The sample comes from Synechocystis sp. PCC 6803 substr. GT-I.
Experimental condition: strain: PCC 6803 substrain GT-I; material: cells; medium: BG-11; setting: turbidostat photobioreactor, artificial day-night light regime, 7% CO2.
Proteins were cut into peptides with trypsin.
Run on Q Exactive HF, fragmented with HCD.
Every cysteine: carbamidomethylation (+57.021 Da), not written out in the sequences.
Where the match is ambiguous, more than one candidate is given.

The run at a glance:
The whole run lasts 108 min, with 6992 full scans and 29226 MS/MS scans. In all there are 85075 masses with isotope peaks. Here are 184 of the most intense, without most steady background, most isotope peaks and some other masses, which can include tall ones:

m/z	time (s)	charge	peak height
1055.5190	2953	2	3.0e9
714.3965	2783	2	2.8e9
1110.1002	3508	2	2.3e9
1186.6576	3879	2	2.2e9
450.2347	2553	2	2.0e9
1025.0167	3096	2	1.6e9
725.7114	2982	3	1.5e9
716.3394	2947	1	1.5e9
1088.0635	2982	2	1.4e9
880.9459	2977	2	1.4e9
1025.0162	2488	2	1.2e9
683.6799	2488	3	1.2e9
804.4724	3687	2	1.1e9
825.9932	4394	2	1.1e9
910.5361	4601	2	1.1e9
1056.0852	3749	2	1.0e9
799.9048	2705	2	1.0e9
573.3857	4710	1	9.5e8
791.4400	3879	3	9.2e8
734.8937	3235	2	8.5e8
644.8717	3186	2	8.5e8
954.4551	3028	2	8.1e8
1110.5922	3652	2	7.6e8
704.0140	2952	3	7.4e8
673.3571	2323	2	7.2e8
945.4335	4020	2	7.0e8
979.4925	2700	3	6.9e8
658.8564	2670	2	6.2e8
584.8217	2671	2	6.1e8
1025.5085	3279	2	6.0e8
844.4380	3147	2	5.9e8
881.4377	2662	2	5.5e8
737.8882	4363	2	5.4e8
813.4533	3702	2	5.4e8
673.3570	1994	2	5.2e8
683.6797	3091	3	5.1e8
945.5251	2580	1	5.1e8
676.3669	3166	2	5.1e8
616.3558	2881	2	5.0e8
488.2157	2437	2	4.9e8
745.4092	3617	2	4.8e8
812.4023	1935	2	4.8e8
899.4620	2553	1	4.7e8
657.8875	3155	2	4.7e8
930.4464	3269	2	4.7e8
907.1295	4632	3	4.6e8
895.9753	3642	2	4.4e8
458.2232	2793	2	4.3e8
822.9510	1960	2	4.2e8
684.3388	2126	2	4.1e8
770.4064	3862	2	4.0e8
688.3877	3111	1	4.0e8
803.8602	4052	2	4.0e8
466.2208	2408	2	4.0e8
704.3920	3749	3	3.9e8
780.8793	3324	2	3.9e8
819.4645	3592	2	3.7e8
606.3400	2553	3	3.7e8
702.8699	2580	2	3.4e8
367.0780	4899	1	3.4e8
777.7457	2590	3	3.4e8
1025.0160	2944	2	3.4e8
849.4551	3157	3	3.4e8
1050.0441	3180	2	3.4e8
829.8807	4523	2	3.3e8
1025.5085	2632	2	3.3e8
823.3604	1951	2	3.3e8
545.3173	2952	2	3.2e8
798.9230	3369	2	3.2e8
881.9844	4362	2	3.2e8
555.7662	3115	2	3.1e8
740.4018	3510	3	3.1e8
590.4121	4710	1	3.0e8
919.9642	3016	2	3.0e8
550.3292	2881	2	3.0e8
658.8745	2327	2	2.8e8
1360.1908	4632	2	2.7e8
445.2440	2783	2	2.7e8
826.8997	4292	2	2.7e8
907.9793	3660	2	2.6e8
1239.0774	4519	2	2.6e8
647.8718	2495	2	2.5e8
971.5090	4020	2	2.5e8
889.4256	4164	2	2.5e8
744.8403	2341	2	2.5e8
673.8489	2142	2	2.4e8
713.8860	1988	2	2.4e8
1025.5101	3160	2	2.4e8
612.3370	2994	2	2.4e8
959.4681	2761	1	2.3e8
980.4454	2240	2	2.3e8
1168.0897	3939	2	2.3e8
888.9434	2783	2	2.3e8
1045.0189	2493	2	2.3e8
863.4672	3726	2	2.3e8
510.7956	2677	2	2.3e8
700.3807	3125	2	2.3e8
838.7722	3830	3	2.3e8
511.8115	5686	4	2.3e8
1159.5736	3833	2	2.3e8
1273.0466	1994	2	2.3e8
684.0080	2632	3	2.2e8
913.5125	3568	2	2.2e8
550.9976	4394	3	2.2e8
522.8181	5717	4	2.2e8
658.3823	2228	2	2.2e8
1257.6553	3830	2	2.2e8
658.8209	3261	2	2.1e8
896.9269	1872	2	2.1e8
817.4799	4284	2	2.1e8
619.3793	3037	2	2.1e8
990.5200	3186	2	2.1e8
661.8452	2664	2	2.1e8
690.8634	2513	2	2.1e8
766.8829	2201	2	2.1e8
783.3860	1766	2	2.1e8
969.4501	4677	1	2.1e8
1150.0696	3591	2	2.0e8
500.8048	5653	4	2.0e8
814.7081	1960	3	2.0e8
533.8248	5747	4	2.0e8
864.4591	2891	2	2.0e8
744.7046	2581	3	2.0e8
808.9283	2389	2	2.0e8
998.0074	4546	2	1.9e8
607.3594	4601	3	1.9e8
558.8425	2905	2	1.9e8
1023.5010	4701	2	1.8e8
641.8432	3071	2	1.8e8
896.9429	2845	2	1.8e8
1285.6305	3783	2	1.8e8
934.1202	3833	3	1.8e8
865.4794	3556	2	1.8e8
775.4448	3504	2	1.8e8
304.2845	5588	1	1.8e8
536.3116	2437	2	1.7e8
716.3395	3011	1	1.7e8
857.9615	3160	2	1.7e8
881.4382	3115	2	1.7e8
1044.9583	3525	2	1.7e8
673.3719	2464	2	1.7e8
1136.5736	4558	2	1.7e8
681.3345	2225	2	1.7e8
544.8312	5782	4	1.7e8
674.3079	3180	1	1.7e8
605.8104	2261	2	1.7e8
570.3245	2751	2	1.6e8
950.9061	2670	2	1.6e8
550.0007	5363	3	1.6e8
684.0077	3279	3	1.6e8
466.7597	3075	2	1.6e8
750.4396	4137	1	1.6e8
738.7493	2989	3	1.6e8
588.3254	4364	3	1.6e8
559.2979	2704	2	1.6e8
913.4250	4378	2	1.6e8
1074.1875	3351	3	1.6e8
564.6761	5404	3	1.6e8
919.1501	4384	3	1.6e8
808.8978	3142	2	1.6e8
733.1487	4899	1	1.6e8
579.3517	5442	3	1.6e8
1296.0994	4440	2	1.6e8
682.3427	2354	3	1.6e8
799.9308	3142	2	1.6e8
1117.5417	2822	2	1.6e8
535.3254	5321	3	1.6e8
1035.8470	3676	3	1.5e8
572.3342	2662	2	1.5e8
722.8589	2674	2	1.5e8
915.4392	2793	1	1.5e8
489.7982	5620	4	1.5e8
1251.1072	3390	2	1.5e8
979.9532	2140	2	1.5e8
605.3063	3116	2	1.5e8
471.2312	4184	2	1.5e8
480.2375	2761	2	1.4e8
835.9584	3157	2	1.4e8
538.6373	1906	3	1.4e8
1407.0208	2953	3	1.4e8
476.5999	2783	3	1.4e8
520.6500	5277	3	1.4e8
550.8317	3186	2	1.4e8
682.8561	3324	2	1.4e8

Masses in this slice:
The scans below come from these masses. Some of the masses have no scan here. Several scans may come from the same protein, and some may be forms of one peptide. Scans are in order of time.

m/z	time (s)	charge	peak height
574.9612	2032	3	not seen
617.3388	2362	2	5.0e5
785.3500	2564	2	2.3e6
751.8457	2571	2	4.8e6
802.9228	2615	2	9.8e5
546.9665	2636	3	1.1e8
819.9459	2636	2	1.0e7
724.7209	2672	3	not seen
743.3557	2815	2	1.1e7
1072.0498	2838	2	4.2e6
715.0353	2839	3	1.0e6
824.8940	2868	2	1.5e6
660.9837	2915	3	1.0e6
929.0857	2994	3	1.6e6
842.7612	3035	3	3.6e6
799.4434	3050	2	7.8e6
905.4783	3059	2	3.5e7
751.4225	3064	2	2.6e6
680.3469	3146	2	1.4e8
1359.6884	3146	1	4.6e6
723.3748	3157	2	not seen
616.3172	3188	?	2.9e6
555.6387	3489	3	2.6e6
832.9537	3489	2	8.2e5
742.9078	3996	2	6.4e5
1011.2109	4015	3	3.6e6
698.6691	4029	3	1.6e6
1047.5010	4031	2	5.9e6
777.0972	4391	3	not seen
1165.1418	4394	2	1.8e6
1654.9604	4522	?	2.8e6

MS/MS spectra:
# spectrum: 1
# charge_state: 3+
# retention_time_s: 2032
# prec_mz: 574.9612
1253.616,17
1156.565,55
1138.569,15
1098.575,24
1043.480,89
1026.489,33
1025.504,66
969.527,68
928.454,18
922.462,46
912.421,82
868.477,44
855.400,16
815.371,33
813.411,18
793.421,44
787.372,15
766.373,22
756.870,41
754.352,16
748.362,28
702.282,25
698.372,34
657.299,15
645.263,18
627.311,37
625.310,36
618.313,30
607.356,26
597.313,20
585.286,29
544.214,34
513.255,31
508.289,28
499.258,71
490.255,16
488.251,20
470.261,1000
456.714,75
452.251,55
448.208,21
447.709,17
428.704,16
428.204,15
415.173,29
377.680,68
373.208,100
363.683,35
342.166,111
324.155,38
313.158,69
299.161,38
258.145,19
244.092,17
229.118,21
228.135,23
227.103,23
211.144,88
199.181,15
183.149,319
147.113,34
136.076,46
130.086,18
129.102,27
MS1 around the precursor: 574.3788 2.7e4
Best candidate: PIYNHETGLLDPPEK - confident
From: Phosphoribulokinase (prk, P37101)
Peaks accounted for: y(1) (147.113) | y(3) (373.208) | y(4) (470.261) | y(5) (585.286) | y(6) (698.372) | y(8) (868.477) | y(9) (969.527) | y(10) (1098.575) | y(11)^2+ (618.313) | y(13)^2+ (756.870) | y(14)^2+ (813.411) | b(2) (211.144) | b(4) (488.251) | b(5) (625.310) | b(5)^2+ (313.158) | b(6) (754.352) | b(6)^2+ (377.680) | b(7) (855.400) | b(7)^2+ (428.204) | b(8) (912.421) | b(8)^2+ (456.714) | b(9) (1025.504) | b(9)^2+ (513.255) | b(11) (1253.616) | b(11)^2+ (627.311) | y(1)-18 (129.102) | y(1)-17 (130.086) | y(2)-18 (258.145) | y(4)-18 (452.251) | y(13)-17^2+ (748.362) | b(8)-18^2+ (447.709) | a(2) (183.149) | a(5) (597.313) | internal PE (227.103) | internal LD (229.118) | internal PPE (324.155) | internal YNH (415.173) | internal YNHE (544.214) | imm. Y (136.076) | b(7)^2+ isotope (428.704)

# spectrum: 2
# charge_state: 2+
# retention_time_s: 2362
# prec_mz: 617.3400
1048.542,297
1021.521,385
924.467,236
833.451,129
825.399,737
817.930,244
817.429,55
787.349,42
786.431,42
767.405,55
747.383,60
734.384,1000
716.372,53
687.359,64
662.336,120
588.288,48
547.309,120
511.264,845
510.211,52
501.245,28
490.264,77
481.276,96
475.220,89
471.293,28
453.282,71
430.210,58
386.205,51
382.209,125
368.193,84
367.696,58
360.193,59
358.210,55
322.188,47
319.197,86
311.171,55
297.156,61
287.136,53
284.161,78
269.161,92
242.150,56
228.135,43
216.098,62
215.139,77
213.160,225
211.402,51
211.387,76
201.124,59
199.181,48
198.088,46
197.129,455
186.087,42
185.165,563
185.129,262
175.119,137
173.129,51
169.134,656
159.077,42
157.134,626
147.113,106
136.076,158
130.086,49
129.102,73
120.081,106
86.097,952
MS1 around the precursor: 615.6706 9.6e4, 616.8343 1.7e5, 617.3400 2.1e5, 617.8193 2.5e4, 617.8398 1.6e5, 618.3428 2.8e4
Best candidate: VLPVYDVEATK - confident
From: Sll0237 protein (sll0237, P73900)
Peaks accounted for: y(1) (147.113) | y(3) (319.197) | y(5) (547.309) | y(6) (662.336) | y(7) (825.399) | y(8) (924.467) | y(9) (1021.521) | y(9)^2+ (511.264) | b(2) (213.160) | y(1)-18 (129.102) | y(1)-17 (130.086) | a(2) (185.165) | internal PV-28 (169.134) | internal PV (197.129) | internal PVY (360.193) | internal PVYD (475.220) | imm. L/I (86.097) | imm. Y (136.076)

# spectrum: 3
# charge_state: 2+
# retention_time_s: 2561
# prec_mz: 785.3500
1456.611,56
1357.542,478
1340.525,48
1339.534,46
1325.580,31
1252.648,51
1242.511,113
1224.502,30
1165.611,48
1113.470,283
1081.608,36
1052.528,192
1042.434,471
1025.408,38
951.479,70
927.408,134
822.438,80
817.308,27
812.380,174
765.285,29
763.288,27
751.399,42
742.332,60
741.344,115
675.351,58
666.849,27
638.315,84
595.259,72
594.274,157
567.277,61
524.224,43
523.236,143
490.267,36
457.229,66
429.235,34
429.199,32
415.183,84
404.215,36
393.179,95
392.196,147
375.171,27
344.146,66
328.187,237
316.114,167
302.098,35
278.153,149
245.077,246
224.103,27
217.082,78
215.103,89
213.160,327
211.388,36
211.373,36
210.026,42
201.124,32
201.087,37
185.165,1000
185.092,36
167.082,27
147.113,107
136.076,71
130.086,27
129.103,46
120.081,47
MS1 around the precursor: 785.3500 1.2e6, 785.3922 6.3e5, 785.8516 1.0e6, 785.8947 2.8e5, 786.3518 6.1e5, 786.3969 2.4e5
Best candidate: IVDEAN[Deamidated]DAFAMNMK - confident
From: Heme oxygenase 1 (pbsA1, P72849)
Peaks accounted for: y(1) (147.113) | y(2) (278.153) | y(3) (392.196) | y(4) (523.236) | y(5) (594.274) | y(6) (741.344) | y(7) (812.380) | y(8) (927.408) | y(9) (1042.434) | y(10) (1113.470) | y(11) (1242.511) | y(12) (1357.542) | y(13) (1456.611) | b(2) (213.160) | b(3) (328.187) | b(4) (457.229) | y(1)-18 (129.103) | y(1)-17 (130.086) | y(3)-17 (375.171) | y(9)-17 (1025.408) | y(11)-18 (1224.502) | y(12)-18 (1339.534) | y(12)-17 (1340.525) | a(2) (185.165) | a(4) (429.235) | internal EA (201.087) | internal VD (215.103) | internal DE-28 (217.082) | internal DE (245.077) | internal AN[Deamidated]D (302.098) | internal DEA (316.114) | internal VDE (344.146) | internal VDEA (415.183) | imm. F (120.081)

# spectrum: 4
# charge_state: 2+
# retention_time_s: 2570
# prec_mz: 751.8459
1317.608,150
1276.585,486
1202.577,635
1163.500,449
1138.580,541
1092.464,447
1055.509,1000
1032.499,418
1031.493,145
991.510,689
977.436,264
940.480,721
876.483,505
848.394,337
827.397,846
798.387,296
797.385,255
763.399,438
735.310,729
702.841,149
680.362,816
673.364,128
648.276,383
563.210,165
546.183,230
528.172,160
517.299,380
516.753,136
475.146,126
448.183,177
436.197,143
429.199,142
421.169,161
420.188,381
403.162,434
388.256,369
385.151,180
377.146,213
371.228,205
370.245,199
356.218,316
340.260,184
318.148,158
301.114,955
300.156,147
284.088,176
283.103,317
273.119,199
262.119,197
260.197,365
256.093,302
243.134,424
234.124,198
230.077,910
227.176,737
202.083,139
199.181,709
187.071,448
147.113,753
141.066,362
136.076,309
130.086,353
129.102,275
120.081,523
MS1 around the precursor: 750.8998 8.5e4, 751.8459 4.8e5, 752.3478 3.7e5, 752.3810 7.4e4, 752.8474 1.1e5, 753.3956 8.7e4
Best candidate: AN[Deamidated]NFDLM[Oxidation]YEQIK - probable; alternatively ANN[Deamidated]FDLM[Oxidation]YEQIK - unlikely
The site of the modification is ambiguous.
From: Phosphoribulokinase (prk, P37101)
Peaks accounted for under the best match: y(1) (147.113) | y(2) (260.197) | y(3) (388.256) | y(4) (517.299) | y(5) (680.362) | y(6) (827.397) | y(7) (940.480) | y(8) (1055.509) | y(9) (1202.577) | b(2) (187.071) | b(3) (301.114) | b(4) (448.183) | b(5) (563.210) | y(1)-18 (129.102) | y(1)-17 (130.086) | y(3)-18 (370.245) | y(3)-17 (371.228) | y(6)-64 (763.399) | y(7)-64 (876.483) | y(8)-64 (991.510) | y(9)-64 (1138.580) | b(3)-18 (283.103) | b(3)-17 (284.088) | b(5)-17 (546.183) | a(3) (273.119) | a(4) (420.188) | internal N[Deamidated]N-28 (202.083) | internal N[Deamidated]N (230.077) | internal NF-28 (234.124) | internal NF (262.119) | internal N[Deamidated]NF (377.146) | internal YEQ-18 (403.162) | internal YEQ (421.169) | imm. F (120.081) | imm. Y (136.076)

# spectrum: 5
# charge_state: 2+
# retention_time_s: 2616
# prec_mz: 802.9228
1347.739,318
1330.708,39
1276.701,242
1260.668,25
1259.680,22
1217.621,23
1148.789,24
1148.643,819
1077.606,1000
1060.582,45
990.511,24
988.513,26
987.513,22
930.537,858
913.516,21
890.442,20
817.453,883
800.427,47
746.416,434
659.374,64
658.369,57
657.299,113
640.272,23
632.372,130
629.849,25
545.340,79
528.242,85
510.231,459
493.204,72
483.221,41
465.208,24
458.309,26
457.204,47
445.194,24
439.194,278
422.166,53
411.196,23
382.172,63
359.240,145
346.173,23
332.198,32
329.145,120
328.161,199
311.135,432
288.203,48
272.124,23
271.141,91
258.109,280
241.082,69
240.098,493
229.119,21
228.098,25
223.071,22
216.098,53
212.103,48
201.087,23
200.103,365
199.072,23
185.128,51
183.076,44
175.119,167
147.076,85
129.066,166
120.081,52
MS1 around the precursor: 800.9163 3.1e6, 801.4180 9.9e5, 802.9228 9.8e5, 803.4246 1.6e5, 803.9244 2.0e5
Best candidate: EQAQAFLANSSVALR - confident
From: Ssl1533 protein (ssl1533, P74778)
Peaks accounted for: y(1) (175.119) | y(2) (288.203) | y(3) (359.240) | y(4) (458.309) | y(5) (545.340) | y(6) (632.372) | y(7) (746.416) | y(8) (817.453) | y(9) (930.537) | y(10) (1077.606) | y(11) (1148.643) | y(12) (1276.701) | y(13) (1347.739) | b(2) (258.109) | b(3) (329.145) | b(4) (457.204) | b(5) (528.242) | y(8)-17 (800.427) | y(9)-17 (913.516) | y(10)-17 (1060.582) | y(12)-17 (1259.680) | y(12)-18^2+ (629.849) | y(13)-17 (1330.708) | b(2)-18 (240.098) | b(2)-17 (241.082) | b(3)-18 (311.135) | b(4)-18 (439.194) | b(5)-18 (510.231) | b(6)-18 (657.299) | internal LA (185.128) | internal QA (200.103) | internal AQA (271.141) | internal QAQ (328.161) | internal AFL (332.198) | imm. F (120.081)

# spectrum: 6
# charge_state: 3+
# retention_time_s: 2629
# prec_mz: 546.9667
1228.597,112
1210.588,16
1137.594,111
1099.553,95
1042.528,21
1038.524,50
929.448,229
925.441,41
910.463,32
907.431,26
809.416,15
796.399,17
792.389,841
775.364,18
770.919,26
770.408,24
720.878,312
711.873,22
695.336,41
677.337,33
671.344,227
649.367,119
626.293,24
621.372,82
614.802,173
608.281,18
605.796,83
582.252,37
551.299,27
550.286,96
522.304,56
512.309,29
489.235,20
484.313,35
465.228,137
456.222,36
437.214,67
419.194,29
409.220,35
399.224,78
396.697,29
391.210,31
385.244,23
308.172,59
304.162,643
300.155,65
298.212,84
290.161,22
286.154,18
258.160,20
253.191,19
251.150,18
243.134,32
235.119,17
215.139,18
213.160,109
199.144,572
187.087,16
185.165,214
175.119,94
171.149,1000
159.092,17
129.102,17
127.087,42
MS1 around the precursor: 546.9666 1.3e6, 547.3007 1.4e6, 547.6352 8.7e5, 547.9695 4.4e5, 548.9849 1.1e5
Best candidate: VVVIEGLHPLYDER - confident
From: Phosphoribulokinase (prk, P37101)
Peaks accounted for: y(1) (175.119) | y(2) (304.162) | y(4) (582.252) | y(5) (695.336) | y(6) (792.389) | y(6)^2+ (396.697) | y(7) (929.448) | y(7)^2+ (465.228) | y(8) (1042.528) | y(9) (1099.553) | y(9)^2+ (550.286) | y(10) (1228.597) | y(10)^2+ (614.802) | y(11)^2+ (671.344) | y(12)^2+ (720.878) | y(13)^2+ (770.408) | b(2) (199.144) | b(3) (298.212) | y(2)-18 (286.154) | y(6)-17 (775.364) | y(7)-18^2+ (456.222) | y(10)-18 (1210.588) | y(10)-18^2+ (605.796) | y(12)-18^2+ (711.873) | a(2) (171.149) | internal VI-28 (185.165) | internal VI (213.160) | internal IE-28 (215.139) | internal HP (235.119) | internal IE (243.134) | internal LH (251.150) | internal IEG (300.155) | internal GLH (308.172) | internal VIEG (399.224) | internal EGLH (437.214) | internal PLYD (489.235)

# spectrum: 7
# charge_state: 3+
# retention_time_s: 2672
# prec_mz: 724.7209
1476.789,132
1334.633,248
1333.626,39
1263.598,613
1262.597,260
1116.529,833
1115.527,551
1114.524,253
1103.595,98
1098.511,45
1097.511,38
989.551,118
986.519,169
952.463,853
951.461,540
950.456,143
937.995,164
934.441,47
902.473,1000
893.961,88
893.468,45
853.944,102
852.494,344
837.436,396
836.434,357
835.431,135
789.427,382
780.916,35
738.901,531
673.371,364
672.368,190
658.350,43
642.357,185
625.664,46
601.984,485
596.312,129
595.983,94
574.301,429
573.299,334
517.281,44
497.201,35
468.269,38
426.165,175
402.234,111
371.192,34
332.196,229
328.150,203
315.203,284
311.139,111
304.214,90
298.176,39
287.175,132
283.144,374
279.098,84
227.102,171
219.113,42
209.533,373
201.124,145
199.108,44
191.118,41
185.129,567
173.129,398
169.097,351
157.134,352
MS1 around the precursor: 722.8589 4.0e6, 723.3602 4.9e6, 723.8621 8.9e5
Best candidate: SLPAPETPLYNHPLPQLER - confident
From: Ssr3188 protein (ssr3188, P73653)
Peaks accounted for: y(5) (642.357) | y(7) (852.494) | y(8) (989.551) | y(9) (1103.595) | y(12) (1476.789) | y(12)^2+ (738.901) | y(13)^2+ (789.427) | y(14)^2+ (853.944) | y(15)^2+ (902.473) | y(16)^2+ (937.995) | y(16)^3+ (625.664) | y(17)^2+ (986.519) | b(2) (201.124) | b(3) (298.176) | y(13)-17^2+ (780.916) | y(15)-18^2+ (893.468) | y(15)-17^2+ (893.961) | a(2) (173.129) | internal PET (328.150) | internal QLE (371.192)

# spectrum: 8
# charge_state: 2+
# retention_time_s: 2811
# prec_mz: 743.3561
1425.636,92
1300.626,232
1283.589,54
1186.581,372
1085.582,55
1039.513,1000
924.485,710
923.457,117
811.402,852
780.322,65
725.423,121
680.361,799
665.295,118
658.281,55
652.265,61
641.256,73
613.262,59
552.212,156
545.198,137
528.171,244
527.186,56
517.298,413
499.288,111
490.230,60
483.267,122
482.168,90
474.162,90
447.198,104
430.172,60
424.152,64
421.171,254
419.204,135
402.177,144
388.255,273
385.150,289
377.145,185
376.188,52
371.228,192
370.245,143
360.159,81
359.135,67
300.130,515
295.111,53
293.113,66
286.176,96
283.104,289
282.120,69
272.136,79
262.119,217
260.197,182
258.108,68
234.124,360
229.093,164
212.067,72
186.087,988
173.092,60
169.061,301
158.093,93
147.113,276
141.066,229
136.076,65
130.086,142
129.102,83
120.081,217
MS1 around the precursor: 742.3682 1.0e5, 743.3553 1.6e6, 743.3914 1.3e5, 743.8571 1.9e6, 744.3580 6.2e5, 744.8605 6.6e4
Relative to scan 4, this peptide measures about 16.98 Da lighter. Shared peaks include scan 4's y(1), y(2), y(3), y(4) and y(5).
Best candidate: ANNFDLMYEQIK - confident
From: Phosphoribulokinase (prk, P37101)
Peaks accounted for: y(1) (147.113) | y(2) (260.197) | y(3) (388.255) | y(4) (517.298) | y(5) (680.361) | y(6) (811.402) | y(7) (924.485) | y(8) (1039.513) | y(9) (1186.581) | y(10) (1300.626) | b(2) (186.087) | b(3) (300.130) | b(4) (447.198) | y(1)-18 (129.102) | y(1)-17 (130.086) | y(3)-18 (370.245) | y(3)-17 (371.228) | y(4)-18 (499.288) | y(10)-17 (1283.589) | b(2)-17 (169.061) | b(3)-18 (282.120) | b(3)-17 (283.104) | b(4)-17 (430.172) | b(5)-17 (545.198) | b(6)-17 (658.281) | a(2) (158.093) | a(3) (272.136) | a(4) (419.204) | internal NN (229.093) | internal NF-28 (234.124) | internal EQ (258.108) | internal NF (262.119) | internal YE (293.113) | internal MY (295.111) | internal DLM (360.159) | internal FDL (376.188) | internal NFD (377.145) | internal YEQ (421.171) | internal MYE (424.152) | internal NFDL (490.230) | internal MYEQ (552.212) | imm. F (120.081) | imm. Y (136.076)

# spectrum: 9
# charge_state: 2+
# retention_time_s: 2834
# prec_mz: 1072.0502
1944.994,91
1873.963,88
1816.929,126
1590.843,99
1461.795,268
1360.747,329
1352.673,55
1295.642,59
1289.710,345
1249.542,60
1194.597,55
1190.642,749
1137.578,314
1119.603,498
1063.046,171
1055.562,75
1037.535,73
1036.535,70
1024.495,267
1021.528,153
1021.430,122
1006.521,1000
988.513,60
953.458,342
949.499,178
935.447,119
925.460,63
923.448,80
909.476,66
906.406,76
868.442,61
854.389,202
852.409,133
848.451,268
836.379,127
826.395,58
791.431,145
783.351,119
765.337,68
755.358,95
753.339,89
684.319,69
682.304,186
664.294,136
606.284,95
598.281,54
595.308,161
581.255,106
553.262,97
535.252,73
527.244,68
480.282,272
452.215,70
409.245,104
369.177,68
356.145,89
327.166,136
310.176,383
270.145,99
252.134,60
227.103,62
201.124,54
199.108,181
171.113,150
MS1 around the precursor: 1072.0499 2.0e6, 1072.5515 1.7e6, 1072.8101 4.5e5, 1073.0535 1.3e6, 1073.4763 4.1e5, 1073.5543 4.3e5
Best candidate: TPAGPEETAVAIGTGPVDAVYK - confident
From: 2-isopropylmalate synthase (leuA, P48576)
Peaks accounted for: y(2) (310.176) | y(3) (409.245) | y(4) (480.282) | y(5) (595.308) | y(7) (791.431) | y(8) (848.451) | y(9) (949.499) | y(10) (1006.521) | y(11) (1119.603) | y(12) (1190.642) | y(13) (1289.710) | y(14) (1360.747) | y(15) (1461.795) | y(16) (1590.843) | y(18) (1816.929) | y(19) (1873.963) | y(20) (1944.994) | y(21)^2+ (1021.528) | b(2) (199.108) | b(3) (270.145) | b(4) (327.166) | b(6) (553.262) | b(7) (682.304) | b(8) (783.351) | b(9) (854.389) | b(10) (953.458) | b(11) (1024.495) | b(12) (1137.578) | b(13) (1194.597) | b(14) (1295.642) | b(15) (1352.673) | y(10)-18 (988.513) | b(3)-18 (252.134) | b(6)-18 (535.252) | b(7)-18 (664.294) | b(8)-18 (765.337) | b(9)-18 (836.379) | b(10)-18 (935.447) | a(2) (171.113) | a(8) (755.358) | a(9) (826.395) | a(10) (925.460) | precursor-18^2+ (1063.046) | internal PE (227.103) | internal PEE (356.145) | internal GPVD (369.177) | internal PAGPE (452.215) | internal PAGPEE (581.255)
Probably mixed in: EVAPLRYPEPEYEDDYEVDNWGEASSR, 3+, precursor 1072.47. Ions: y(6) (606.284) | y(8) (906.406) | y(9) (1021.430) | y(11) (1249.542)

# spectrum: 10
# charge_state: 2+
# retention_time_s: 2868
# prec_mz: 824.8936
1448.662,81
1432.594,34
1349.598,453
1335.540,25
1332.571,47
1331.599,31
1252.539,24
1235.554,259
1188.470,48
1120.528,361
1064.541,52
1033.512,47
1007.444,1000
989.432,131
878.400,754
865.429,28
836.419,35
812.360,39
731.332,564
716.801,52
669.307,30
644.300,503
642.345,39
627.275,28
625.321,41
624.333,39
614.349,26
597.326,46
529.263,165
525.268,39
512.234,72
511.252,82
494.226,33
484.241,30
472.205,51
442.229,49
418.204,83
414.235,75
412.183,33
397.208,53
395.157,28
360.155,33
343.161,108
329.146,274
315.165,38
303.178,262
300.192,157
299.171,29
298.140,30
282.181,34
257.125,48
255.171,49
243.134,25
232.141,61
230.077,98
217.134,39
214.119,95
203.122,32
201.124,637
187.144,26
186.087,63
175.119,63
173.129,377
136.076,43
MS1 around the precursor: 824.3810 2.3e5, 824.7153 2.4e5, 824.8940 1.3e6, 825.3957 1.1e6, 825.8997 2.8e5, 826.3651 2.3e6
Best candidate: SLVNDIEFSPEDAGR - confident
From: 2-isopropylmalate synthase (leuA, P48576)
Peaks accounted for: y(1) (175.119) | y(2) (232.141) | y(3) (303.178) | y(4) (418.204) | y(6) (644.300) | y(7) (731.332) | y(8) (878.400) | y(9) (1007.444) | y(10) (1120.528) | y(11) (1235.554) | y(12) (1349.598) | y(13) (1448.662) | b(2) (201.124) | b(3) (300.192) | b(4) (414.235) | b(5) (529.263) | b(6) (642.345) | y(6)-17 (627.275) | y(9)-18 (989.432) | y(12)-18 (1331.599) | y(12)-17 (1332.571) | b(3)-18 (282.181) | b(4)-17 (397.208) | b(5)-18 (511.252) | b(5)-17 (512.234) | b(6)-18 (624.333) | b(6)-17 (625.321) | a(2) (173.129) | a(6) (614.349) | internal VN (214.119) | internal ND (230.077) | internal IE (243.134) | internal VND (329.146) | internal NDI (343.161) | internal LVND (442.229) | internal NDIE (472.205)

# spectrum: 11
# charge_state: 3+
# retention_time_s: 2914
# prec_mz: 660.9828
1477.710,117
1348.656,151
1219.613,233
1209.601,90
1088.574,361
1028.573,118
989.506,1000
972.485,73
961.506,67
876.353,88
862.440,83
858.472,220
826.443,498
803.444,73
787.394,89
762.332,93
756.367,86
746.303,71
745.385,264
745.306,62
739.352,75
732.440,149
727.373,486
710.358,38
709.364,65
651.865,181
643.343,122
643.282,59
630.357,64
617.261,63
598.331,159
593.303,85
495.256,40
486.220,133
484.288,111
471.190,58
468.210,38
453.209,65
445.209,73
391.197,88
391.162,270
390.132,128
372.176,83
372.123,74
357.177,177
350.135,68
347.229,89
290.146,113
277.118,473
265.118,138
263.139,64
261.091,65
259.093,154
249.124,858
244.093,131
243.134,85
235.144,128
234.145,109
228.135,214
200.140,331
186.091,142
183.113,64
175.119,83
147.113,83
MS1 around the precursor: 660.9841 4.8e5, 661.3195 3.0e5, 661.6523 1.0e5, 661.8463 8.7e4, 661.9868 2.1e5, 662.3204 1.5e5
Best candidate: FENLEEMVYVENHLSK - confident
From: Phosphoribulokinase (prk, P37101)
Peaks accounted for: y(1) (147.113) | y(2) (234.145) | y(3) (347.229) | y(4) (484.288) | y(5) (598.331) | y(6) (727.373) | y(7) (826.443) | y(8) (989.506) | y(8)^2+ (495.256) | y(9) (1088.574) | y(10) (1219.613) | y(11) (1348.656) | y(12) (1477.710) | y(12)^2+ (739.352) | b(2) (277.118) | b(3) (391.162) | b(6) (762.332) | y(6)-18 (709.364) | y(8)-17 (972.485) | b(6)-17 (745.306) | b(7)-17 (876.353) | a(2) (249.124) | internal NL-28 (200.140) | internal NL (228.135) | internal VY-28 (235.144) | internal LE (243.134) | internal EN (244.093) | internal EE (259.093) | internal EM (261.091) | internal VY (263.139) | internal ENL (357.177) | internal EEM-18 (372.123) | internal LEE (372.176) | internal EEM (390.132) | internal ENLE (486.220)

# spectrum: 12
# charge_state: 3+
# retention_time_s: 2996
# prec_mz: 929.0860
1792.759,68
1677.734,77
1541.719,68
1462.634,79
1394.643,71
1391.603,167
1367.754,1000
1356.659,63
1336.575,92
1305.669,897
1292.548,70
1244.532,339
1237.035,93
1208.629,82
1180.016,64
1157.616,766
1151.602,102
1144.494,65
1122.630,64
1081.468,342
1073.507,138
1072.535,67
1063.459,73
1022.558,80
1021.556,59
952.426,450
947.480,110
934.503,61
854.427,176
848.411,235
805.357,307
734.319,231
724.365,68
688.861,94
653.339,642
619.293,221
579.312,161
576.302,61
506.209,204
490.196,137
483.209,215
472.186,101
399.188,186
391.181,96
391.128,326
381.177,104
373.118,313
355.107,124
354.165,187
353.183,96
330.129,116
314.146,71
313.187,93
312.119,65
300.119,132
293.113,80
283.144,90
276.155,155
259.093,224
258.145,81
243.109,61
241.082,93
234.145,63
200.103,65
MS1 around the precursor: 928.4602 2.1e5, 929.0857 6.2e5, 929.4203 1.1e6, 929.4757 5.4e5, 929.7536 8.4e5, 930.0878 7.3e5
Best candidate: IAQNAMNLHDGGTAFYEFADIDDEK - confident
From: Heme oxygenase 1 (pbsA1, P72849)
Peaks accounted for: y(2) (276.155) | y(3) (391.181) | y(4) (506.209) | y(5) (619.293) | y(6) (734.319) | y(7) (805.357) | y(8) (952.426) | y(9) (1081.468) | y(10) (1244.532) | y(11) (1391.603) | y(12) (1462.634) | y(15) (1677.734) | y(16) (1792.759) | y(20)^2+ (1144.494) | y(21)^2+ (1180.016) | y(22)^2+ (1237.035) | y(24)^2+ (1336.575) | b(3) (313.187) | b(14) (1394.643) | b(15) (1541.719) | y(2)-18 (258.145) | y(9)-18 (1063.459) | y(23)-17^2+ (1292.548) | internal AQN (314.146)

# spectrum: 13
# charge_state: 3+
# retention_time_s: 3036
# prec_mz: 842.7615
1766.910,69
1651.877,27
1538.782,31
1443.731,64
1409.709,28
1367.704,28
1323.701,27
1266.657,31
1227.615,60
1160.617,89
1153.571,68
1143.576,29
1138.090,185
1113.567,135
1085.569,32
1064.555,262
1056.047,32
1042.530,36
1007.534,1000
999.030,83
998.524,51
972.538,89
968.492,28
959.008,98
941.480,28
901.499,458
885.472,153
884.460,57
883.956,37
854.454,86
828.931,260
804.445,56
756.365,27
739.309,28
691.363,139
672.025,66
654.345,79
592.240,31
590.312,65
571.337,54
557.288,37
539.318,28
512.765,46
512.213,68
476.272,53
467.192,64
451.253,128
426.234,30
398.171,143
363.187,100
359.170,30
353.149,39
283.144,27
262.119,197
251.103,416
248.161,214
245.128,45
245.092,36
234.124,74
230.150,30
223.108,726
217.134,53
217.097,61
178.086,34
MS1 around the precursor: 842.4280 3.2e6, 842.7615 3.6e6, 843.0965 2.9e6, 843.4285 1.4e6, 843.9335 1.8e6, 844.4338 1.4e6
Best candidate: SYFNPFLGRPADSTAPLTNIDTK as its M+1 isotope - confident
From: 2-isopropylmalate synthase (leuA, P48576)
Peaks accounted for: y(2) (248.161) | y(3) (363.187) | y(4) (476.272) | y(5) (590.312) | y(6) (691.363) | y(7) (804.445) | y(8) (901.499) | y(8)^2+ (451.253) | y(9) (972.538) | y(11) (1160.617) | y(14) (1443.731) | y(16)^2+ (828.931) | y(17)^2+ (885.472) | y(18)^2+ (959.008) | y(19)^2+ (1007.534) | y(20)^2+ (1064.555) | y(21)^2+ (1138.090) | b(2) (251.103) | b(3) (398.171) | b(4) (512.213) | b(18)^2+ (968.492) | y(2)-18 (230.150) | y(19)-18^2+ (998.524) | y(20)-17^2+ (1056.047) | b(5)-17 (592.240) | b(6)-17 (739.309) | a(2) (223.108) | internal PF-28 (217.134) | internal FN-28 (234.124) | internal PF (245.128) | internal FN (262.119) | internal FNP (359.170) | internal PLTN (426.234) | internal PLTNI (539.318) | internal PFLGR (571.337) | internal PLTNID (654.345) | y(19)-18^2+ isotope (999.030)

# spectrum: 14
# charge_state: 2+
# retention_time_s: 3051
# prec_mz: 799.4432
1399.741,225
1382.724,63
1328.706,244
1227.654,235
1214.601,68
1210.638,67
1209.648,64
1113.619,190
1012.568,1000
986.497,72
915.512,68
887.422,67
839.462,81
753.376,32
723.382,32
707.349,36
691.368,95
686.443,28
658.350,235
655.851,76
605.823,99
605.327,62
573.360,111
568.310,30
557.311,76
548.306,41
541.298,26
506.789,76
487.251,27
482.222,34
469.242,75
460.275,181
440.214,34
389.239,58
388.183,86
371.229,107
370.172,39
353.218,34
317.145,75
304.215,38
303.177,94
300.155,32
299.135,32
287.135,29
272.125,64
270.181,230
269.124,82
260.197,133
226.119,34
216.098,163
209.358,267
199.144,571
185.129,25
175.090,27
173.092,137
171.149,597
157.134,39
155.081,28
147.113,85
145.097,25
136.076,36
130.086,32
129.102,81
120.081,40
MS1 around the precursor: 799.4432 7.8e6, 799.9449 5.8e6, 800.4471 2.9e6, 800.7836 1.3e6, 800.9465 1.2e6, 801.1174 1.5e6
Best candidate: VVATNTPDNLLAELK - confident
From: ABC transporter (sll0489, Q55816)
Peaks accounted for: y(1) (147.113) | y(2) (260.197) | y(3) (389.239) | y(4) (460.275) | y(5) (573.360) | y(6) (686.443) | y(8) (915.512) | y(9) (1012.568) | y(9)^2+ (506.789) | y(10) (1113.619) | y(10)^2+ (557.311) | y(11) (1227.654) | y(12) (1328.706) | y(13) (1399.741) | b(2) (199.144) | b(3) (270.181) | b(4) (371.229) | b(12) (1209.648) | y(1)-18 (129.102) | y(1)-17 (130.086) | y(10)-18^2+ (548.306) | y(11)-17 (1210.638) | y(11)-18^2+ (605.327) | y(11)-17^2+ (605.823) | y(12)-18^2+ (655.851) | y(13)-17 (1382.724) | y(13)-18^2+ (691.368) | b(4)-18 (353.218) | b(6)-18 (568.310) | a(2) (171.149) | internal AT-28 (145.097) | internal AT-18 (155.081) | internal LA-28 (157.134) | internal AT (173.092) | internal LA (185.129) | internal TN (216.098) | internal ATN-18 (269.124) | internal ATN (287.135) | internal TNT-18 (299.135) | internal TNT (317.145) | internal ATNT (388.183) | internal PDNL (440.214)

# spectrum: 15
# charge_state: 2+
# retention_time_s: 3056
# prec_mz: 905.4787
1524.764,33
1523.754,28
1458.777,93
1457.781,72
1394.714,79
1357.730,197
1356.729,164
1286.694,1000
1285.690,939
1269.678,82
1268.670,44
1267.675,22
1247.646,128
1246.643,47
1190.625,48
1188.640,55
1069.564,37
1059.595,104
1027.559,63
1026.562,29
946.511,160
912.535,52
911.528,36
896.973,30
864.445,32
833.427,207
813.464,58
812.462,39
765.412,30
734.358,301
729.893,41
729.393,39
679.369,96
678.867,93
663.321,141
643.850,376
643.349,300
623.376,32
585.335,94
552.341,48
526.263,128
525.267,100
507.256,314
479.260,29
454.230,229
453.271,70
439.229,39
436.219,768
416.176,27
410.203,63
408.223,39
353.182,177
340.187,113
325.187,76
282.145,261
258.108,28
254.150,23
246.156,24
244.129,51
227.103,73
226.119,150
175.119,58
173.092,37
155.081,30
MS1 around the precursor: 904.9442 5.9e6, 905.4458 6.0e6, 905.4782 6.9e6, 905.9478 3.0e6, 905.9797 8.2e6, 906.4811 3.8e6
Best candidate: [Gln->pyro-Glu]-QVAATAPELLVAHSYTR - confident
From: Heme oxygenase 1 (pbsA1, P72849)
Peaks accounted for: y(1) (175.119) | y(3) (439.229) | y(4) (526.263) | y(5) (663.321) | y(6) (734.358) | y(7) (833.427) | y(8) (946.511) | y(9) (1059.595) | y(10) (1188.640) | y(11) (1285.690) | y(11)^2+ (643.349) | y(12) (1356.729) | y(12)^2+ (678.867) | y(13) (1457.781) | y(13)^2+ (729.393) | b(3) (282.145) | b(4) (353.182) | b(5) (454.230) | b(6) (525.267) | b(9) (864.445) | y(11)-17 (1268.670) | b(5)-18 (436.219) | b(6)-18 (507.256) | b(13)-17 (1267.675) | a(3) (254.150) | a(4) (325.187) | precursor-17^2+ (896.973) | internal AT-18 (155.081) | internal AT (173.092) | internal AAT-18 (226.119) | internal PE (227.103) | internal AAT (244.129) | internal PEL (340.187) | internal PELL (453.271) | internal PELLV (552.341) | internal PELLVA (623.376) | y(11)^2+ isotope (643.850) | y(12)^2+ isotope (679.369) | y(13)^2+ isotope (729.893) | y(11) isotope (1286.694) | y(12) isotope (1357.730) | y(13) isotope (1458.777)
Probably mixed in: ASQEFGYDVNLPEIAR, 2+, precursor 904.94. Ions: y(2) (246.156) | b(4) (416.176) | y(5) (585.335) | y(7) (812.462) | y(8) (911.528) | y(9) (1026.562) | y(11) (1246.643)

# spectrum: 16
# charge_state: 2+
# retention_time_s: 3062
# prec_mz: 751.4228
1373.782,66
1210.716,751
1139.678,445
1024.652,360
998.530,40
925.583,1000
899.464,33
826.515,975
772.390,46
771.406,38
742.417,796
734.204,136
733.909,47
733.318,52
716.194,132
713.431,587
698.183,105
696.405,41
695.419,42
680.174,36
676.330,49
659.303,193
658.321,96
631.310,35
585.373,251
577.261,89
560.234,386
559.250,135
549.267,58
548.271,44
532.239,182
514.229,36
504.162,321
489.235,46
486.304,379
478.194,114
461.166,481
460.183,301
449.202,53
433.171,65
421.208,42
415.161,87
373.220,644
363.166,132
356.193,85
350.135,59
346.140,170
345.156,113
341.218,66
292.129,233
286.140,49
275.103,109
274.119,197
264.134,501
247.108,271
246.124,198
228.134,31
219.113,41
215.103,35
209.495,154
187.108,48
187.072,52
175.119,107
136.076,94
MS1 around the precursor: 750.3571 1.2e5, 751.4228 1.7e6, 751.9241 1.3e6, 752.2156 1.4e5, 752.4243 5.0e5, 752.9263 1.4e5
Best candidate: QYADVVIQVLPTR - confident
From: Phosphoribulokinase (prk, P37101)
Peaks accounted for: y(1) (175.119) | y(3) (373.220) | y(4) (486.304) | y(5) (585.373) | y(6) (713.431) | y(7) (826.515) | y(8) (925.583) | y(9) (1024.652) | y(10) (1139.678) | y(11) (1210.716) | y(12) (1373.782) | b(2) (292.129) | b(3) (363.166) | b(4) (478.194) | b(5) (577.261) | b(6) (676.330) | y(3)-17 (356.193) | y(6)-18 (695.419) | y(6)-17 (696.405) | b(2)-18 (274.119) | b(2)-17 (275.103) | b(3)-18 (345.156) | b(3)-17 (346.140) | b(4)-18 (460.183) | b(4)-17 (461.166) | b(5)-18 (559.250) | b(5)-17 (560.234) | b(6)-18 (658.321) | b(6)-17 (659.303) | b(7)-18 (771.406) | b(7)-17 (772.390) | b(8)-18 (899.464) | b(9)-18 (998.530) | a(2) (264.134) | a(5) (549.267) | precursor-18^2+ (742.417) | internal AD (187.072) | internal DV-28 (187.108) | internal DV (215.103) | internal QV (228.134) | internal ADV (286.140) | internal VIQ (341.218) | internal YAD (350.135) | internal YADV (449.202) | imm. Y (136.076)

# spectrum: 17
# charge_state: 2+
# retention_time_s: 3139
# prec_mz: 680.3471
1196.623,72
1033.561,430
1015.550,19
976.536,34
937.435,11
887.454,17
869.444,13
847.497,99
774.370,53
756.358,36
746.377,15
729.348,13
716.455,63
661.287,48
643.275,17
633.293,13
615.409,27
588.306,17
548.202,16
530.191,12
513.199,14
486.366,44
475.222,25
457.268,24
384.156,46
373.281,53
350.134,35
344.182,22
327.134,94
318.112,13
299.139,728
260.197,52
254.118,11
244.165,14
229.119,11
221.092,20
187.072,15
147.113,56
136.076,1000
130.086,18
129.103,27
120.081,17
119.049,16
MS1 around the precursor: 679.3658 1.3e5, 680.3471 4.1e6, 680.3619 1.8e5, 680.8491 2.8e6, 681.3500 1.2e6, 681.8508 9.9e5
Best candidate: YYGEMTELLLK - confident
From: Phosphoribulokinase (prk, P37101)
Peaks accounted for: y(1) (147.113) | y(2) (260.197) | y(3) (373.281) | y(4) (486.366) | y(5) (615.409) | y(6) (716.455) | y(7) (847.497) | y(8) (976.536) | y(9) (1033.561) | y(10) (1196.623) | b(2) (327.134) | b(3) (384.156) | b(4) (513.199) | y(1)-18 (129.103) | y(1)-17 (130.086) | y(9)-18 (1015.550) | a(2) (299.139) | internal GE (187.072) | internal YG (221.092) | internal GEM (318.112) | internal TEL (344.182) | internal YGE (350.134) | internal TELL (457.268) | internal MTEL (475.222) | imm. Y (136.076)

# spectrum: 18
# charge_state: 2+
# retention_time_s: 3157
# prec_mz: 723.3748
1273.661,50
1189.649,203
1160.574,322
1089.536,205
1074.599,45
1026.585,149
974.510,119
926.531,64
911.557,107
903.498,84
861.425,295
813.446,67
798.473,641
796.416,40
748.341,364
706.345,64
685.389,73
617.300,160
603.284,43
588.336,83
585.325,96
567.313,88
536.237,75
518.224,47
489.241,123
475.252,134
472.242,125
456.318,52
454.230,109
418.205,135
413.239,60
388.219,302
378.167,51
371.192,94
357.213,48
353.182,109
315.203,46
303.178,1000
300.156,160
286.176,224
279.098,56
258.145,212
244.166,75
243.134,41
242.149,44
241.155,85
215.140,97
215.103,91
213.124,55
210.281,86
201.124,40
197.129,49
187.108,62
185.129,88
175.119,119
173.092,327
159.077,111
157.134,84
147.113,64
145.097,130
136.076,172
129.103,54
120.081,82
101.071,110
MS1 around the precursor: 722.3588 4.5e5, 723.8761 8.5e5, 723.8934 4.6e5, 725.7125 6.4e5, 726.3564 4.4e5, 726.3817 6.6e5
Best candidate: TAIADLLMQAN[Deamidated]QR - confident
From: Ssl1533 protein (ssl1533, P74778)
Peaks accounted for: y(1) (175.119) | y(2) (303.178) | y(3) (418.205) | y(4) (489.241) | y(5) (617.300) | y(6) (748.341) | y(7) (861.425) | y(8) (974.510) | y(9) (1089.536) | y(10) (1160.574) | y(11) (1273.661) | b(2) (173.092) | b(3) (286.176) | b(4) (357.213) | b(5) (472.242) | b(6) (585.325) | b(5)-18 (454.230) | b(6)-18 (567.313) | a(2) (145.097) | internal AI-28 (157.134) | internal AI (185.129) | internal IAD (300.156) | internal AIAD (371.192) | internal IADL (413.239) | imm. Q (101.071)

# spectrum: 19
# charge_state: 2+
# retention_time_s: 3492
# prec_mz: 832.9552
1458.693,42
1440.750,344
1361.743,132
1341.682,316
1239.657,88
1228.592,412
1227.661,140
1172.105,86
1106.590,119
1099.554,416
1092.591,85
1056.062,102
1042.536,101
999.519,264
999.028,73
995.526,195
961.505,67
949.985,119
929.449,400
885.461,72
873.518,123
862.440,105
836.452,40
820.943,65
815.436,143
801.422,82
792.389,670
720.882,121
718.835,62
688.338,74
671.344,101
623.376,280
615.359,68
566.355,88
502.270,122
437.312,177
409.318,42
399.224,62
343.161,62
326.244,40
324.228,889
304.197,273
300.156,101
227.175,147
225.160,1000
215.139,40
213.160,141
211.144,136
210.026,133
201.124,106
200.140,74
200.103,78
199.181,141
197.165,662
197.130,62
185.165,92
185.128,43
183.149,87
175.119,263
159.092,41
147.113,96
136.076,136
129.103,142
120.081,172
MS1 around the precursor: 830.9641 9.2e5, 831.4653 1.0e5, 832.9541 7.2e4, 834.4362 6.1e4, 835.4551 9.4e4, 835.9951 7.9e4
Compared with scan 6, the neutral mass is about 26.02 Da heavier. Shared peaks include scan 6's y(1), y(6), y(7), y(8), y(9), y(10), y(11)^2+ and y(12)^2+. Shifted by that mass: that scan's b(2) to 225.160, b(3) to 324.228.
Best candidate: [Delta:H(2)C(2)]-VVVIEGLHPLYDER - probable
From: Phosphoribulokinase (prk, P37101)
Peaks accounted for: y(1) (175.119) | y(6) (792.389) | y(7) (929.449) | y(8) (1042.536) | y(9) (1099.554) | y(10) (1228.592) | y(11) (1341.682) | y(11)^2+ (671.344) | y(12) (1440.750) | y(12)^2+ (720.882) | b(2) (225.160) | b(3) (324.228) | b(4) (437.312) | b(5) (566.355) | b(6) (623.376) | b(8) (873.518) | b(12) (1361.743) | a(2) (197.165) | a(4) (409.318) | internal PL-28 (183.149) | internal VI-28 (185.165) | internal PL (211.144) | internal VI (213.160) | internal IEG (300.156) | internal VIEG (399.224) | imm. Y (136.076)

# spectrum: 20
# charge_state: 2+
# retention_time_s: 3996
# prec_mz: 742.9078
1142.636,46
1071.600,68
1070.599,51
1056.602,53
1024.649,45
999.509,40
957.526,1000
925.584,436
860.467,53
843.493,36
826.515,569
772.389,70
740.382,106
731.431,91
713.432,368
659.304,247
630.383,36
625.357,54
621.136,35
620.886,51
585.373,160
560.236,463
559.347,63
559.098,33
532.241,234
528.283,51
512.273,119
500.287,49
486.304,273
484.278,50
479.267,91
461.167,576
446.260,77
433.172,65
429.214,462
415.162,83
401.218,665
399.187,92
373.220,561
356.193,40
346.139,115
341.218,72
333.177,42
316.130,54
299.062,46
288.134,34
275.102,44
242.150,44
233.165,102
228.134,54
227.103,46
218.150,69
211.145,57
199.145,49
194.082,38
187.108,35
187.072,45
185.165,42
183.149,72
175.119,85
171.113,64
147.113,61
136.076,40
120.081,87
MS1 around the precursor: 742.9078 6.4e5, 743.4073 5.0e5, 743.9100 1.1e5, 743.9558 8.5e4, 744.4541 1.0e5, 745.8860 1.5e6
Compared with scan 16, this peptide measures about 17.03 Da lighter. The peaks in common include that scan's y(1), y(3), y(4), y(5), y(6), y(7), y(8) and y(9). Moved by the same mass: that scan's b(2) to 275.102, b(3) to 346.139, b(4) to 461.167, b(5) to 560.236, b(6) to 659.304.
Best candidate: [Gln->pyro-Glu]-QYADVVIQVLPTR - confident
From: Phosphoribulokinase (prk, P37101)
Peaks accounted for: y(1) (175.119) | y(3) (373.220) | y(4) (486.304) | y(5) (585.373) | y(6) (713.432) | y(7) (826.515) | y(8) (925.584) | y(9) (1024.649) | b(2) (275.102) | b(3) (346.139) | b(4) (461.167) | b(5) (560.236) | b(6) (659.304) | b(7) (772.389) | b(9) (999.509) | y(3)-17 (356.193) | a(4) (433.172) | a(5) (532.241) | internal LP-28 (183.149) | internal AD (187.072) | internal VV (199.145) | internal LP (211.145) | internal QV (228.134) | internal IQ (242.150) | internal VIQ (341.218) | imm. Y (136.076)

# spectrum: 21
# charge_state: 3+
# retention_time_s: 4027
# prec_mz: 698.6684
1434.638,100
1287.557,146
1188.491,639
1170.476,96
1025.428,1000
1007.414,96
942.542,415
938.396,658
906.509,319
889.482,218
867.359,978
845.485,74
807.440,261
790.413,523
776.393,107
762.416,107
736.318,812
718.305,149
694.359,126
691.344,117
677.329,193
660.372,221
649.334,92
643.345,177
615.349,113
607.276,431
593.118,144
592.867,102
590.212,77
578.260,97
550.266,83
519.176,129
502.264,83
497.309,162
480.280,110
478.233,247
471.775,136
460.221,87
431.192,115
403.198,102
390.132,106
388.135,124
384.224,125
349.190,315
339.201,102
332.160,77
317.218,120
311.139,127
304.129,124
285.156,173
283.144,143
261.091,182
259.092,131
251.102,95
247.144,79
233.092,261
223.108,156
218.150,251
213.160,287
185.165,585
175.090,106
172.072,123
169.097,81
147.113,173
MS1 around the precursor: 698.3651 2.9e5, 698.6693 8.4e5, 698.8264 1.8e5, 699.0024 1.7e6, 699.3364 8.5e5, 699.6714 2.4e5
Best candidate: LVGNLYFVYSAMEEEMAK - confident
From: Heme oxygenase 1 (pbsA1, P72849)
Peaks accounted for: y(1) (147.113) | y(2) (218.150) | y(3) (349.190) | y(4) (478.233) | y(5) (607.276) | y(6) (736.318) | y(7) (867.359) | y(8) (938.396) | y(9) (1025.428) | y(10) (1188.491) | y(11) (1287.557) | y(12) (1434.638) | b(2) (213.160) | b(4) (384.224) | b(5) (497.309) | b(6) (660.372) | b(7) (807.440) | b(8) (906.509) | y(3)-17 (332.160) | y(4)-18 (460.221) | y(6)-18 (718.305) | y(9)-18 (1007.414) | y(10)-18 (1170.476) | b(5)-17 (480.280) | b(6)-17 (643.345) | b(7)-17 (790.413) | b(8)-17 (889.482) | a(2) (185.165) | internal GN (172.072) | internal YS-28 (223.108) | internal YS-18 (233.092) | internal FV (247.144) | internal YS (251.102) | internal EE (259.092) | internal ME (261.091) | internal YF-28 (283.144) | internal GNL (285.156) | internal YF (311.139) | internal EEE (388.135) | internal MEE (390.132) | internal MEEE (519.176)

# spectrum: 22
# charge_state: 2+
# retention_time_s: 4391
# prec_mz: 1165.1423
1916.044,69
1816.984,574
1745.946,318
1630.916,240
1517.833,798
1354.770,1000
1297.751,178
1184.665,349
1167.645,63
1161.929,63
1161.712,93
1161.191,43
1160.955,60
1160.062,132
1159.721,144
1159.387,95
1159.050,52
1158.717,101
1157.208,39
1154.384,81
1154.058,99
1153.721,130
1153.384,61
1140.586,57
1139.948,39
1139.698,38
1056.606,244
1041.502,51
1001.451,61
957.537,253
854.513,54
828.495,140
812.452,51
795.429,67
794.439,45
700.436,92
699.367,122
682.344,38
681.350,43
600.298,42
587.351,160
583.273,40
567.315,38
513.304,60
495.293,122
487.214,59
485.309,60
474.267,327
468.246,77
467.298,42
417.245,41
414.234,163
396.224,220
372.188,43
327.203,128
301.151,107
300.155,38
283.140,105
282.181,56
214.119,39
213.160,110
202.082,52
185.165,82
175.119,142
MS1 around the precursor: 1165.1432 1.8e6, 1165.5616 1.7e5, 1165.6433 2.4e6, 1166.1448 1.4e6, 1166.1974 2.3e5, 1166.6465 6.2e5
Best candidate: LVNSVADLYGLQVEQLLGLER - confident
From: DNA ligase (ligA, P72588)
Peaks accounted for: y(1) (175.119) | y(3) (417.245) | y(4) (474.267) | y(5) (587.351) | y(6) (700.436) | y(7) (828.495) | y(8) (957.537) | y(9) (1056.606) | y(10) (1184.665) | y(11) (1297.751) | y(12) (1354.770) | y(13) (1517.833) | y(14) (1630.916) | y(15) (1745.946) | y(16) (1816.984) | y(17) (1916.044) | b(2) (213.160) | b(3) (327.203) | b(4) (414.234) | b(5) (513.304) | b(7) (699.367) | b(8) (812.452) | y(10)-17 (1167.645) | b(4)-18 (396.224) | b(5)-18 (495.293) | b(6)-17 (567.315) | b(7)-18 (681.350) | b(7)-17 (682.344) | b(8)-18 (794.439) | b(8)-17 (795.429) | a(2) (185.165) | a(5) (485.309) | internal NS (202.082) | internal VN (214.119) | internal VNS-18 (283.140) | internal ADL (300.155) | internal VNS (301.151) | internal NSVA (372.188)

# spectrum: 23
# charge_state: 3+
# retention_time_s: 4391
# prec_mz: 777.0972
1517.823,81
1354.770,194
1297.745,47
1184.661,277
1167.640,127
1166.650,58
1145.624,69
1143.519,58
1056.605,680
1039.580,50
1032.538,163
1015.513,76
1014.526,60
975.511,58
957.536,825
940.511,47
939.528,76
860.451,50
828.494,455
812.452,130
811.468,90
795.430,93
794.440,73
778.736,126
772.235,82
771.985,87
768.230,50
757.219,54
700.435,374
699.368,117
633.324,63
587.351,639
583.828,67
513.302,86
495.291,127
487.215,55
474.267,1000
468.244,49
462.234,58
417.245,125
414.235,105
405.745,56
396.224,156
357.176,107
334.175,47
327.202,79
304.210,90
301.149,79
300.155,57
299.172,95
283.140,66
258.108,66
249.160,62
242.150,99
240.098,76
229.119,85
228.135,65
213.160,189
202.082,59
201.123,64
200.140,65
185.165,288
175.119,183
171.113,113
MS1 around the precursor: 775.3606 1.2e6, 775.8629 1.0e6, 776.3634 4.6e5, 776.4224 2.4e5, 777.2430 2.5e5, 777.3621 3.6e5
Same neutral mass as scan 22, in a different charge state and at about the same time. Recurring here: that scan's y(6), y(7), y(8), y(9), y(10), y(11), y(12) and y(13).
Best candidate: LVNSVADLYGLQVEQLLGLER - confident
From: DNA ligase (ligA, P72588)
Peaks accounted for: y(1) (175.119) | y(3) (417.245) | y(4) (474.267) | y(5) (587.351) | y(6) (700.435) | y(7) (828.494) | y(8) (957.536) | y(9) (1056.605) | y(10) (1184.661) | y(11) (1297.745) | y(12) (1354.770) | y(13) (1517.823) | b(2) (213.160) | b(3) (327.202) | b(4) (414.235) | b(5) (513.302) | b(7) (699.368) | b(8) (812.452) | b(9) (975.511) | b(10) (1032.538) | b(11) (1145.624) | y(7)-17 (811.468) | y(7)-18^2+ (405.745) | y(8)-18 (939.528) | y(8)-17 (940.511) | y(9)-17 (1039.580) | y(10)-18 (1166.650) | y(10)-17 (1167.640) | y(10)-18^2+ (583.828) | b(4)-18 (396.224) | b(5)-18 (495.291) | b(8)-18 (794.440) | b(8)-17 (795.430) | b(10)-18 (1014.526) | b(10)-17 (1015.513) | a(2) (185.165) | internal VA (171.113) | internal QV-28 (200.140) | internal DL-28 (201.123) | internal NS (202.082) | internal QV (228.135) | internal DL (229.119) | internal EQ-18 (240.098) | internal LQ (242.150) | internal EQ (258.108) | internal VNS-18 (283.140) | internal GLQ (299.172) | internal ADL (300.155) | internal VNS (301.149) | internal LYG (334.175) | internal QVE (357.176) | internal YGLQ (462.234)

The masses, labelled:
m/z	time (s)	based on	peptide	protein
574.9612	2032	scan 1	PIYNHETGLLDPPEK	prk
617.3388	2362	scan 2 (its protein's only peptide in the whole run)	VLPVYDVEATK	Sll0237 protein (P73900) (rests on one peptide)
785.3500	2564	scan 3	IVDEAN[Deamidated]DAFAMNMK	pbsA1
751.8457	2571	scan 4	AN[Deamidated]NFDLM[Oxidation]YEQIK (site uncertain)	prk
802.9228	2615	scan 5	EQAQAFLANSSVALR	Ssl1533 protein (P74778)
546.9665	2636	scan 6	VVVIEGLHPLYDER	prk
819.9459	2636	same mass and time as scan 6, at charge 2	VVVIEGLHPLYDER	prk
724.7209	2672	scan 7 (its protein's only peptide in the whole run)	SLPAPETPLYNHPLPQLER	Ssr3188 protein (P73653) (rests on one peptide)
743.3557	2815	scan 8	ANNFDLMYEQIK	prk
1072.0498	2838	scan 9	TPAGPEETAVAIGTGPVDAVYK	leuA
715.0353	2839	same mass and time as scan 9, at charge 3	TPAGPEETAVAIGTGPVDAVYK	leuA
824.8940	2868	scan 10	SLVNDIEFSPEDAGR	leuA
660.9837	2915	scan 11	FENLEEMVYVENHLSK	prk
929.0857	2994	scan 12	IAQNAMNLHDGGTAFYEFADIDDEK	pbsA1
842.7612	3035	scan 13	SYFNPFLGRPADSTAPLTNIDTK as its M+1 isotope	leuA
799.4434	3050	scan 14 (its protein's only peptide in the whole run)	VVATNTPDNLLAELK	ABC transporter (Q55816) (rests on one peptide)
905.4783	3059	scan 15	[Gln->pyro-Glu]-QVAATAPELLVAHSYTR	pbsA1
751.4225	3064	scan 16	QYADVVIQVLPTR	prk
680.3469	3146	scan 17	YYGEMTELLLK	prk
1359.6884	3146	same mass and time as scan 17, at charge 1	YYGEMTELLLK	prk
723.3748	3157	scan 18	TAIADLLMQAN[Deamidated]QR	Ssl1533 protein (P74778)
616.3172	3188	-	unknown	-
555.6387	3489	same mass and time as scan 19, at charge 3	[Delta:H(2)C(2)]-VVVIEGLHPLYDER	prk
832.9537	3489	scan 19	[Delta:H(2)C(2)]-VVVIEGLHPLYDER	prk
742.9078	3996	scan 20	[Gln->pyro-Glu]-QYADVVIQVLPTR	prk
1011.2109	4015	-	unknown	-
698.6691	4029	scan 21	LVGNLYFVYSAMEEEMAK	pbsA1
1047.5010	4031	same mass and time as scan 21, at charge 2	LVGNLYFVYSAMEEEMAK	pbsA1
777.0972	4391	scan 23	LVNSVADLYGLQVEQLLGLER	ligA
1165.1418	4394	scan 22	LVNSVADLYGLQVEQLLGLER	ligA
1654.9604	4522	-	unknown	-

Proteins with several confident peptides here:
- Scans 1, 4, 6, 8, 11, 16, 17, 19 and 20: 6 peptides of Phosphoribulokinase (prk, P37101). These scans cover residues 65-76, 87-101, 107-120, 177-189, 263-278 and 283-293 of its 332 residues.
- Scans 3, 12, 15 and 21: 4 peptides of Heme oxygenase 1 (pbsA1, P72849). These scans cover residues 42-59, 111-127, 141-165 and 188-201 of its 240 residues.
- Scans 5 and 18: 2 peptides of Ssl1533 protein (ssl1533, P74778). These scans cover residues 31-45 and 48-60 of its 72 residues.
- Scans 9, 10 and 13: 3 peptides of 2-isopropylmalate synthase (leuA, P48576). These scans cover residues 137-151, 259-281 and 430-451 of its 533 residues.